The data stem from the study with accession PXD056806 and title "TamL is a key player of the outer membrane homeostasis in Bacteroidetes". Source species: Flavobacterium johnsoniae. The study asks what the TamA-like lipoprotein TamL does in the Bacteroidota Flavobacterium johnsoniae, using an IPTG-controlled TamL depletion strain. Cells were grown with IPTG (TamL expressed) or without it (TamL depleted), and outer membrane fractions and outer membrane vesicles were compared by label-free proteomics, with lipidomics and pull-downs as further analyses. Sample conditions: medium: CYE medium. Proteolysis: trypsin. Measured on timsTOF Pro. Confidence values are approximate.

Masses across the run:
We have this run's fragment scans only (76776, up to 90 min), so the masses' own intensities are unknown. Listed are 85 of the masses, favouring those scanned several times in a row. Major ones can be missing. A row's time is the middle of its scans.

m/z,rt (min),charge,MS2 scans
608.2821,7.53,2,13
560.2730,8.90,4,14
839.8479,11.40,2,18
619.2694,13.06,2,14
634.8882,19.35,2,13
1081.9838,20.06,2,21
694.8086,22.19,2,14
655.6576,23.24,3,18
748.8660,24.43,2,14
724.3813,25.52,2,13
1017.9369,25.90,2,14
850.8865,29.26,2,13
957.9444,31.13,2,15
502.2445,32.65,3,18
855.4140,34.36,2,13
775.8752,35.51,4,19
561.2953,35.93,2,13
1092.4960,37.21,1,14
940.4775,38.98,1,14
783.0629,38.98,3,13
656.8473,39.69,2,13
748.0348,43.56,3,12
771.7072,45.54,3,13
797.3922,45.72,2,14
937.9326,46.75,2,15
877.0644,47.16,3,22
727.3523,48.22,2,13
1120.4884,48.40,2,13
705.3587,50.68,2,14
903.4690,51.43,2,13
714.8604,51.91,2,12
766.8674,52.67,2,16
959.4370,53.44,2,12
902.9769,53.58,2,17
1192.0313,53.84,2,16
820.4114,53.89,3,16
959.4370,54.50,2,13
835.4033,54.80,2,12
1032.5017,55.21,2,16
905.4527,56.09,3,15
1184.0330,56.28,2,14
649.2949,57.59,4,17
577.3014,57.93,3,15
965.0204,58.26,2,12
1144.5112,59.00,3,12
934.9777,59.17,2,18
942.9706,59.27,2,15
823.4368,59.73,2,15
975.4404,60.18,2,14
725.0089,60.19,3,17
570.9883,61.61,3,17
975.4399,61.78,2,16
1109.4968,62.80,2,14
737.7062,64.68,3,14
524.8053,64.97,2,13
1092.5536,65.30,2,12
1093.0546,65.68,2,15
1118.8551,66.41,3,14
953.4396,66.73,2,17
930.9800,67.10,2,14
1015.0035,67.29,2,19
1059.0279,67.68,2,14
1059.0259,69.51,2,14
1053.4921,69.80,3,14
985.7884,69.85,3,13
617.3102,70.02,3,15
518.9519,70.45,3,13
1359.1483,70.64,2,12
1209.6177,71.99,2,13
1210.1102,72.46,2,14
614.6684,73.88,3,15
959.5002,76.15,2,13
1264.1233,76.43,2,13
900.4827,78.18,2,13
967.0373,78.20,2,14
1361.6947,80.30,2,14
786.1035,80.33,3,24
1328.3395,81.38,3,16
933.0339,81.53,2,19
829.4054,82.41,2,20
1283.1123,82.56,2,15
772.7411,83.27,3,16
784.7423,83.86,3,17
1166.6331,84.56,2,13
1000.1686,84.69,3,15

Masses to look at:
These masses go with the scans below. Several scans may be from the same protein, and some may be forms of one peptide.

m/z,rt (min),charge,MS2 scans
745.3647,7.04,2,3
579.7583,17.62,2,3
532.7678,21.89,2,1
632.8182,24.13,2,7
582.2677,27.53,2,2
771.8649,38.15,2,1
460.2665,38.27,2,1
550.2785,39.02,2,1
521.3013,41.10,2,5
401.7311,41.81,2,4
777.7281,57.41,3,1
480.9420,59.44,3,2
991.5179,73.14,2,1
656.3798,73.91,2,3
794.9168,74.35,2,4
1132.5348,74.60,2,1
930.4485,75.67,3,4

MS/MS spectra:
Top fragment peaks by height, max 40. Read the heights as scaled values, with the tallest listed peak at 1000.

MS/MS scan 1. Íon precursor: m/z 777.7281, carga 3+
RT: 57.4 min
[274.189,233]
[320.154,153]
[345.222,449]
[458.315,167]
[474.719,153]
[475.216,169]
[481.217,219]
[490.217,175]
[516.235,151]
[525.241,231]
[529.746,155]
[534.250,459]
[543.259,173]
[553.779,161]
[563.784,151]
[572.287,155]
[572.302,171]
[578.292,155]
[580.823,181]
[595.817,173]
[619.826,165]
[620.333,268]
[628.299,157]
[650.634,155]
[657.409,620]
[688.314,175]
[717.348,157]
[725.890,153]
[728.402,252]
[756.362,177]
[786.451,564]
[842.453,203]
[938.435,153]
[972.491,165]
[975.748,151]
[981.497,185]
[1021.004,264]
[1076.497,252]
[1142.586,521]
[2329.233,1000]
Rank 1: EQLYNNNTVINQNEQALAVR 99%
From: Protein involved in gliding motility SprA (SAMN05444388_101261, A0A1M5G5I4)
Interpreted peaks:
274.189	y2
345.222	y3
458.315	y4
534.250	b4
619.826	y11-NH3^2+
657.409	y6
728.402	y13^2+
786.451	y7
842.453	y15^2+
972.491	y17-NH3^2+
1076.497	b9
1142.586	y10

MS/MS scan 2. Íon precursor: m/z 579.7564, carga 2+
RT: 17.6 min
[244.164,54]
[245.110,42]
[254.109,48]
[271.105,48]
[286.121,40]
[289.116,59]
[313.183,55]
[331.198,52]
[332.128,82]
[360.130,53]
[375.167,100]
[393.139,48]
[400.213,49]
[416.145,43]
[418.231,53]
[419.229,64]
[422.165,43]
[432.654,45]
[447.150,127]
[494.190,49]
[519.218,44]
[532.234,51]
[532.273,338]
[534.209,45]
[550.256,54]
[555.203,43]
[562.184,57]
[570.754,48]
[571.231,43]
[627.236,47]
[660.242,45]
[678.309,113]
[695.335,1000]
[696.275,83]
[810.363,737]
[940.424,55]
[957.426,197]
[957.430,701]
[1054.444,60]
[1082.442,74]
Rank 1: SNFDYNSSPK 99%
From: Protein involved in gliding motility SprA (SAMN05444388_101261, A0A1M5G5I4)
Interpreted peaks:
244.164	y2
271.105	internal NSS-H2O
289.116	internal NSS
313.183	y3-H2O
331.198	y3
332.128	b3-NH3
393.139	internal DYN
418.231	y4
447.150	b4-NH3
532.273	y5
570.754	precursor-H2O^2+
627.236	b5
678.309	y6-NH3
695.335	y6
810.363	y7
957.430	y8
1054.444	y9-NH3

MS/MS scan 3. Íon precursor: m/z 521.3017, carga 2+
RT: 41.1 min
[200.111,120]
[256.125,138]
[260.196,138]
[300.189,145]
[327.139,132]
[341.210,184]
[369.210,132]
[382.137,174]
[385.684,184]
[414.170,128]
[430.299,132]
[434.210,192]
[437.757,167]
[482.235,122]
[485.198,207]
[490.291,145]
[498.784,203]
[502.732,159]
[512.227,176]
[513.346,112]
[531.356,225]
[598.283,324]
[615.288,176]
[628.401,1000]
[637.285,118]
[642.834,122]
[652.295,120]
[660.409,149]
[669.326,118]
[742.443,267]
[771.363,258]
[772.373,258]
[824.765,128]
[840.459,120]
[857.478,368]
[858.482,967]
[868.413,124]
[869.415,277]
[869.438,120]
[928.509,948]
Rank 1: LADNPTGIIK 99%
From: Protein involved in gliding motility SprA (SAMN05444388_101261, A0A1M5G5I4)
Interpreted peaks:
260.196	y2
369.210	internal PTGI
430.299	y4
513.346	y5-H2O
531.356	y5
628.401	y6
652.295	b7-NH3
669.326	b7
742.443	y7
840.459	y8-NH3
857.478	y8
928.509	y9

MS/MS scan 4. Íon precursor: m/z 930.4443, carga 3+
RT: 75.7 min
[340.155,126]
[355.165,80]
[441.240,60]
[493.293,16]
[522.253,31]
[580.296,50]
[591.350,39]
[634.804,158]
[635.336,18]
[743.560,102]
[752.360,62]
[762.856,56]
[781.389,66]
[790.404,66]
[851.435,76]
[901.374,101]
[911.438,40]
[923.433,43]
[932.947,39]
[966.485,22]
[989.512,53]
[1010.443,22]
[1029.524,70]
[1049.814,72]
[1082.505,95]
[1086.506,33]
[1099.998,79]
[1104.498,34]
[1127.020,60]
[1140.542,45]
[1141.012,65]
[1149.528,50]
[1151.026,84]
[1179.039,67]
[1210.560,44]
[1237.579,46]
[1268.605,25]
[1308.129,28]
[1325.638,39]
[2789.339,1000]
Rank 1: MFLHAESLPNQPTLEDDEMVGFIR 90%
From: Protein involved in gliding motility SprA (SAMN05444388_101261, A0A1M5G5I4)
Interpreted peaks:
591.350	y5
634.804	b11^2+
752.360	y13-H2O^2+
781.389	b14-H2O^2+
790.404	b14^2+
851.435	y7
911.438	b8-H2O
966.485	y8
1086.506	y19-H2O^2+
1099.998	b19^2+
1140.542	b10
1141.012	b20-NH3^2+
1149.528	b20^2+
1210.560	y10
1268.605	b11
1308.129	b23^2+
2789.339	precursor

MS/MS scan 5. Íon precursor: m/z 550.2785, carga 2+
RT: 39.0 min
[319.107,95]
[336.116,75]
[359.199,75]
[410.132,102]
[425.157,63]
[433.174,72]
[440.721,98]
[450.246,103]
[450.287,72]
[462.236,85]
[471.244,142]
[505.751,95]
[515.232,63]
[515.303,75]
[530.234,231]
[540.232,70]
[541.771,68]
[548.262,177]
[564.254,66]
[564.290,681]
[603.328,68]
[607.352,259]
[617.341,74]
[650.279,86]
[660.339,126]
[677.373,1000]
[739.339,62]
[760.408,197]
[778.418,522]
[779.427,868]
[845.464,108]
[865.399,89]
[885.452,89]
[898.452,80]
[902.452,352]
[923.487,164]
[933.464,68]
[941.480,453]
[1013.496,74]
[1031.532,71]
Rank 1: ASYTINQFR 99%
From: Protein involved in gliding motility SprA (SAMN05444388_101261, A0A1M5G5I4)
Interpreted peaks:
450.246	y3
462.236	y7-H2O^2+
471.244	y7^2+
505.751	y8-H2O^2+
541.771	precursor-NH3^2+
564.290	y4
660.339	y5-NH3
677.373	y5
760.408	y6-H2O
778.418	y6
941.480	y7

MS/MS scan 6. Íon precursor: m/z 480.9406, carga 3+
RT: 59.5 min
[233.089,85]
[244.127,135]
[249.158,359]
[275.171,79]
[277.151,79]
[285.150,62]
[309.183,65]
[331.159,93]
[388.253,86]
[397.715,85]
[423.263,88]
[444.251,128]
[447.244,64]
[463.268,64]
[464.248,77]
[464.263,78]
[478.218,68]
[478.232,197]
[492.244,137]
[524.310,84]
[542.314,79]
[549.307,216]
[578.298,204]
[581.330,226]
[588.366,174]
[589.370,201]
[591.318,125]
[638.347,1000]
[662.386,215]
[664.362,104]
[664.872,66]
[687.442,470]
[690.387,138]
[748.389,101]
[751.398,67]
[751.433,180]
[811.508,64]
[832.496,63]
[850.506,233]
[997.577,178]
Rank 1: ISDKFVIGGTYLK 99%
From: Protein involved in gliding motility SprA (SAMN05444388_101261, A0A1M5G5I4)
Interpreted peaks:
331.159	internal SDK
423.263	y3
444.251	b4
478.232	internal SDKF
524.310	y4
581.330	y5
591.318	b5
638.347	y6
662.386	a6
664.362	y12^2+
690.387	b6
751.433	y7
832.496	y8-H2O
850.506	y8
997.577	y9

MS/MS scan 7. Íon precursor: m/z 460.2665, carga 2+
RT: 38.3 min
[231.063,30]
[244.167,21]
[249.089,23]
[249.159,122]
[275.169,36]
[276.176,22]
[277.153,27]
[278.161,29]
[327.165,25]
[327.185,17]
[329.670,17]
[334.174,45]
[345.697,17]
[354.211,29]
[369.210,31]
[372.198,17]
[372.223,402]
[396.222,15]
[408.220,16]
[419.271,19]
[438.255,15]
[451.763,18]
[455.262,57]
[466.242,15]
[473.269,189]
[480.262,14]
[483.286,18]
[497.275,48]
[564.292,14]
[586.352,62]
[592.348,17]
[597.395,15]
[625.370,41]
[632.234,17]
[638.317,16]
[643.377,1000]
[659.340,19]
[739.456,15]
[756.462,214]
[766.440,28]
Rank 1: YLGLTPGAK 99%
From: Protein involved in gliding motility SprA (SAMN05444388_101261, A0A1M5G5I4)
Interpreted peaks:
249.159	a2
275.169	y3
277.153	b2
327.165	internal TPGA
334.174	b3
354.211	y4-H2O
369.210	internal GLTP
372.223	y4
455.262	y5-H2O
473.269	y5
586.352	y6
625.370	y7-H2O
643.377	y7
756.462	y8

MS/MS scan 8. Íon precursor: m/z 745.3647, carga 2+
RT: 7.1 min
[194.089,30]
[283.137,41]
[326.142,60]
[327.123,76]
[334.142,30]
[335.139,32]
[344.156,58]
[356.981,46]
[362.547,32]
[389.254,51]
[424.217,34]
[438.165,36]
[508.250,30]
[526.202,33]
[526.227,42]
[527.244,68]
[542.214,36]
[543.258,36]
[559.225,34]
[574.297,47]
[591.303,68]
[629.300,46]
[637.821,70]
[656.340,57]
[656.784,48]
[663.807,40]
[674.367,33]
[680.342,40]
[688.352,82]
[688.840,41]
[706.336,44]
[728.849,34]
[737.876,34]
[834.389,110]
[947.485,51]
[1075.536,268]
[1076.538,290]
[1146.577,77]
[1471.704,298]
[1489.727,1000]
Rank 1: NTQAGALQDSDKNK 99%
From: Protein involved in gliding motility SprA (SAMN05444388_101261, A0A1M5G5I4)
Interpreted peaks:
326.142	b3-H2O
344.156	b3
389.254	y3
526.227	b6-NH3
543.258	b6
591.303	y5
629.300	y12-NH3^2+
637.821	y12^2+
656.340	b7
663.807	b13-NH3^2+
688.352	y13^2+
706.336	y6
834.389	y7
947.485	y8
1075.536	y10
1076.538	y10 iso1
1146.577	y11
1489.727	precursor

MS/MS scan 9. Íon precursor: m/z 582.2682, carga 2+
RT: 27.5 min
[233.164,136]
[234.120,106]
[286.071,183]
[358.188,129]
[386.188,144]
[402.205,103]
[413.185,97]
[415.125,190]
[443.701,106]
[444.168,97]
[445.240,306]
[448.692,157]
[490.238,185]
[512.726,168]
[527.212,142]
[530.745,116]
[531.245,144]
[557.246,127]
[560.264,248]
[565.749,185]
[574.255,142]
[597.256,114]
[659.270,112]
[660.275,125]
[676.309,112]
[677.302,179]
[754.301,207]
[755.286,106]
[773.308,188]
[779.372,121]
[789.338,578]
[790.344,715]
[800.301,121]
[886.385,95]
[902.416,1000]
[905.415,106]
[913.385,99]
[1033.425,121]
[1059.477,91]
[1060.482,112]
Rank 1: NFLNDDNSPK 90%
From: Protein involved in gliding motility SprA (SAMN05444388_101261, A0A1M5G5I4)
Interpreted peaks:
234.120	a2
445.240	y4
560.264	y5
789.338	y7
902.416	y8

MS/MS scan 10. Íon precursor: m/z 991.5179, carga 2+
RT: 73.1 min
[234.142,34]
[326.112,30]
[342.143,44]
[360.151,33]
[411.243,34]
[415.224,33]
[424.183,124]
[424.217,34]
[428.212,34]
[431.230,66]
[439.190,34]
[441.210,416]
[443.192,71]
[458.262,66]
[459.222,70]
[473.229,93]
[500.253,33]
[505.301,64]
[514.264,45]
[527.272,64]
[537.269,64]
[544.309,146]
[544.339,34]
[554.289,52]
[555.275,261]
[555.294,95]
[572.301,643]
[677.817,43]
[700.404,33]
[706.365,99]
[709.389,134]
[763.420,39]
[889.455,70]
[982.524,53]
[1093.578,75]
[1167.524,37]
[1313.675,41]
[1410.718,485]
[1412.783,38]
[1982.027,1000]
Rank 1: NSGTVLPGYTPSVGFLGTSK 90%
From: Protein involved in gliding motility SprA (SAMN05444388_101261, A0A1M5G5I4)
Interpreted peaks:
234.142	y2
342.143	b4-H2O
360.151	b4
431.230	internal LPGY
441.210	b5-H2O
459.222	b5
505.301	y5
544.309	a6
554.289	b6-H2O
555.275	b6-NH3
572.301	b6
709.389	y7
889.455	b9
982.524	precursor-H2O^2+
1093.578	y11
1313.675	y13
1410.718	y14
1982.027	precursor

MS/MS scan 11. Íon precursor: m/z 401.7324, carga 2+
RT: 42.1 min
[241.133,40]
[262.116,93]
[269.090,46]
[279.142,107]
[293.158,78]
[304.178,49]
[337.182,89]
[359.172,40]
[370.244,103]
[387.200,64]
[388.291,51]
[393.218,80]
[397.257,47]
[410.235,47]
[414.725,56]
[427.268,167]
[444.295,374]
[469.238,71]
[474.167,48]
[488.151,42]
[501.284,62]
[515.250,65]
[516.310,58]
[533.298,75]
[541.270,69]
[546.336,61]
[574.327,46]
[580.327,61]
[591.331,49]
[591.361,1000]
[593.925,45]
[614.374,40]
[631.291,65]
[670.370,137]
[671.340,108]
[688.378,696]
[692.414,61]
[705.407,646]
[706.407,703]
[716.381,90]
Rank 1: PNFGLVR 85%
From: Protein involved in gliding motility SprA (SAMN05444388_101261, A0A1M5G5I4)
Interpreted peaks:
359.172	b3
370.244	y3-NH3
393.218	precursor-NH3^2+
427.268	y4-NH3
444.295	y4
574.327	y5-NH3
591.361	y5
688.378	y6-NH3
705.407	y6

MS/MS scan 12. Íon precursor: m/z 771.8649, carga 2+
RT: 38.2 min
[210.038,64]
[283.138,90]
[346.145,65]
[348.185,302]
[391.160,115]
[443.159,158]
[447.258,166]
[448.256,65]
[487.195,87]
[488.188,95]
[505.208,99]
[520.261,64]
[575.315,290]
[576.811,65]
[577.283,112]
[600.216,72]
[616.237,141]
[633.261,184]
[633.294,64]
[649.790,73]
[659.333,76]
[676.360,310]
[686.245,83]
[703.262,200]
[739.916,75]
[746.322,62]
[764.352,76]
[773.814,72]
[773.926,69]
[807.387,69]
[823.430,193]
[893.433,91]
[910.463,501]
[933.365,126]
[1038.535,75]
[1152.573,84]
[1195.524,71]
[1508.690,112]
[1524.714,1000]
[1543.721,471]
Rank 1: QDFNQSFTQVSNK 99%
From: Protein involved in gliding motility SprA (SAMN05444388_101261, A0A1M5G5I4)
Interpreted peaks:
348.185	y3
391.160	b3
447.258	y4
487.195	b4-H2O
505.208	b4
575.315	y5
616.237	b5-NH3
633.261	b5
659.333	y6-NH3
676.360	y6
703.262	b6-NH3
823.430	y7
893.433	y8-NH3
910.463	y8
1038.535	y9
1152.573	y10
1195.524	b10

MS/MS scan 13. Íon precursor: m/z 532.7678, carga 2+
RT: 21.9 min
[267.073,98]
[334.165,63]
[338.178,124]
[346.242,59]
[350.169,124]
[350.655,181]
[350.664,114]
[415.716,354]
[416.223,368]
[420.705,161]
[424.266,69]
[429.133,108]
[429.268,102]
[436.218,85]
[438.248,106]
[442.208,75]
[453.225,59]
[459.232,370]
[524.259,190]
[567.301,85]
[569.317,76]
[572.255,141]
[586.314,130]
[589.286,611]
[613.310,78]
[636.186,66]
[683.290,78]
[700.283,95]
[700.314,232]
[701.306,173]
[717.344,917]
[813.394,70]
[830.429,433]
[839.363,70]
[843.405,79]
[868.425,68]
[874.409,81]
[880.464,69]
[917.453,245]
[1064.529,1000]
Rank 1: FSLQHNYR 99%
From: Protein involved in gliding motility SprA (SAMN05444388_101261, A0A1M5G5I4)
Interpreted peaks:
338.178	y2
350.664	y5-NH3^2+
415.716	y6^2+
459.232	y7^2+
524.259	precursor-NH3^2+
572.255	y4-NH3
589.286	y4
613.310	b5
700.314	y5-NH3
717.344	y5
813.394	y6-NH3
830.429	y6
917.453	y7
1064.529	precursor

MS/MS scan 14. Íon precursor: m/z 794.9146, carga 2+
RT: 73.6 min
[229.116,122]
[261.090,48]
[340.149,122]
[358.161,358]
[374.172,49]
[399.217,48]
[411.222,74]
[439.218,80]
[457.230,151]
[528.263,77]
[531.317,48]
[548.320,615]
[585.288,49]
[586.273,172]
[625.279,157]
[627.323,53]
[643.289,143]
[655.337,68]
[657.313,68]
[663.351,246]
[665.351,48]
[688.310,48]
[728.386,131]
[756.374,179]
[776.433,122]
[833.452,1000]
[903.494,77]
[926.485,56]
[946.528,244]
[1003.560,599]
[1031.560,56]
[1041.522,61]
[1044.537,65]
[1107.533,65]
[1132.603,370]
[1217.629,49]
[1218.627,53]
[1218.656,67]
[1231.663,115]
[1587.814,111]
Rank 1: EVEVEGIGLDPLYR 99%
From: Protein involved in gliding motility SprA (SAMN05444388_101261, A0A1M5G5I4)
Interpreted peaks:
229.116	b2
340.149	b3-H2O
358.161	b3
439.218	b4-H2O
457.230	b4
548.320	y4
586.273	b5
625.279	b6-H2O
643.289	b6
663.351	y5
728.386	a7
756.374	b7
776.433	y6
833.452	y7
926.485	b9
946.528	y8
1003.560	y9
1041.522	b10
1132.603	y10
1231.663	y11

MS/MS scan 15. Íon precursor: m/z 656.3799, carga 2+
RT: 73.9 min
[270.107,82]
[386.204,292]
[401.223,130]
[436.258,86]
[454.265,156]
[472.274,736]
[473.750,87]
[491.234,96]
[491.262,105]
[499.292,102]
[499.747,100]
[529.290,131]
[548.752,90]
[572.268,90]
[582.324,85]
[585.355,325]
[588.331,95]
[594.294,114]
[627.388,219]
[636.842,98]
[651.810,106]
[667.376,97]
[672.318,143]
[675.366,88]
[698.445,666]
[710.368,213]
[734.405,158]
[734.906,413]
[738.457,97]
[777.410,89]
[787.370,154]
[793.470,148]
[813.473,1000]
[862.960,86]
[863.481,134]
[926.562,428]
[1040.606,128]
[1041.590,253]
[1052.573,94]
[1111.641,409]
Rank 1: VTANIDLLPDLK 99%
From: Protein involved in gliding motility SprA (SAMN05444388_101261, A0A1M5G5I4)
Interpreted peaks:
386.204	b4
454.265	y4-H2O
472.274	y4
499.292	b5
585.355	y5
698.445	y6
710.368	b7-NH3
813.473	y7
926.562	y8
1040.606	y9
1052.573	b10
1111.641	y10

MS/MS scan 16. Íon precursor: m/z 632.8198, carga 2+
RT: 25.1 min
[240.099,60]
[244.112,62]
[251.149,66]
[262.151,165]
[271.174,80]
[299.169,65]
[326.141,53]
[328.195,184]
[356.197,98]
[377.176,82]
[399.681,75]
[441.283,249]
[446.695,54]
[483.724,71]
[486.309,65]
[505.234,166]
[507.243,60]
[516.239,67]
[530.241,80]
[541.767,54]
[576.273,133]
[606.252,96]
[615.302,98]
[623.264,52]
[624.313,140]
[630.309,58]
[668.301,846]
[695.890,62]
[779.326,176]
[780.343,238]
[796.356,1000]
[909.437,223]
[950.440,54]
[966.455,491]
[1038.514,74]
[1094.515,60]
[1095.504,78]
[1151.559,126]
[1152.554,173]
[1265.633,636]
Rank 1: IGGAGLQYQDSR 99%
From: Protein involved in gliding motility SprA (SAMN05444388_101261, A0A1M5G5I4)
Interpreted peaks:
262.151	y2
271.174	a4
299.169	b4
328.195	a5
356.197	b5
377.176	y3
505.234	y4
576.273	y11^2+
668.301	y5
779.326	y6-NH3
796.356	y6
909.437	y7
966.455	y8
1094.515	y10

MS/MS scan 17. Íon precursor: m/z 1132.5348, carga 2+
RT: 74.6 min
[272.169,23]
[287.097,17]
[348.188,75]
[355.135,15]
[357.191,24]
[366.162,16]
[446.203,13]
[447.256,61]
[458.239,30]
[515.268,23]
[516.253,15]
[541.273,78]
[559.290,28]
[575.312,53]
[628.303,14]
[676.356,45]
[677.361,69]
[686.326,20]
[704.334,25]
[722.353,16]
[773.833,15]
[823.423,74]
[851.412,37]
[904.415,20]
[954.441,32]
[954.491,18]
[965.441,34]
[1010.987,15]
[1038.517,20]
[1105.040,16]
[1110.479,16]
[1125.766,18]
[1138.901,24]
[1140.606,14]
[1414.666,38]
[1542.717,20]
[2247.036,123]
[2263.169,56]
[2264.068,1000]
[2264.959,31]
Compared with scan 12, the neutral mass is about 721.34 Da heavier. Recurring here: scan 12's y3, y4, y5, y6, y7 and y9.
Rank 1: GWLTTYQDFNQSFTQVSNK 99%
From: Protein involved in gliding motility SprA (SAMN05444388_101261, A0A1M5G5I4)
Interpreted peaks:
348.188	y3
357.191	b3
447.256	y4
458.239	b4
541.273	b5-H2O
559.290	b5
575.312	y5
676.356	y6
704.334	b6-H2O
722.353	b6
823.423	y7
954.441	y16^2+
965.441	b8
1010.987	y17^2+
1038.517	y9
1414.666	y12
1542.717	y13
2264.068	precursor

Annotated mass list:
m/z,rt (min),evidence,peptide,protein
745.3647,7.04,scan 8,NTQAGALQDSDKNK,Protein involved in gliding motility SprA (A0A1M5G5I4)
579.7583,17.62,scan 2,SNFDYNSSPK,Protein involved in gliding motility SprA (A0A1M5G5I4)
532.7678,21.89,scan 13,FSLQHNYR,Protein involved in gliding motility SprA (A0A1M5G5I4)
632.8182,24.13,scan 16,IGGAGLQYQDSR,Protein involved in gliding motility SprA (A0A1M5G5I4)
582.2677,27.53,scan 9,NFLNDDNSPK,Protein involved in gliding motility SprA (A0A1M5G5I4)
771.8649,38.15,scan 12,QDFNQSFTQVSNK,Protein involved in gliding motility SprA (A0A1M5G5I4)
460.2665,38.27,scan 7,YLGLTPGAK,Protein involved in gliding motility SprA (A0A1M5G5I4)
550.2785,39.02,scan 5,ASYTINQFR,Protein involved in gliding motility SprA (A0A1M5G5I4)
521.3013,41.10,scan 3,LADNPTGIIK,Protein involved in gliding motility SprA (A0A1M5G5I4)
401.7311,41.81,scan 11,PNFGLVR,Protein involved in gliding motility SprA (A0A1M5G5I4)
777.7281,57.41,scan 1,EQLYNNNTVINQNEQALAVR,Protein involved in gliding motility SprA (A0A1M5G5I4)
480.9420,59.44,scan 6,ISDKFVIGGTYLK,Protein involved in gliding motility SprA (A0A1M5G5I4)
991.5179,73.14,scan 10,NSGTVLPGYTPSVGFLGTSK,Protein involved in gliding motility SprA (A0A1M5G5I4)
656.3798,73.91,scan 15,VTANIDLLPDLK,Protein involved in gliding motility SprA (A0A1M5G5I4)
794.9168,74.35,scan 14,EVEVEGIGLDPLYR,Protein involved in gliding motility SprA (A0A1M5G5I4)
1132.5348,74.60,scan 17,GWLTTYQDFNQSFTQVSNK,Protein involved in gliding motility SprA (A0A1M5G5I4)
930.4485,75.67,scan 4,MFLHAESLPNQPTLEDDEMVGFIR,Protein involved in gliding motility SprA (A0A1M5G5I4)

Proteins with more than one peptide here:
- Scans 1, 2, 3, 4, 5, 6, 7, 8, 9, 10, 11, 12, 13, 14, 15, 16 and 17: 17 peptides of Protein involved in gliding motility SprA (SAMN05444388_101261, A0A1M5G5I4). These scans cover residues 662-675, 766-778, 1312-1343, 1361-1384, 1478-1484, 1746-1759, 1792-1801, 1896-1904, 1955-1974, 1995-2013, 2017-2028, 2200-2226 and 2309-2318 of its 2403 residues.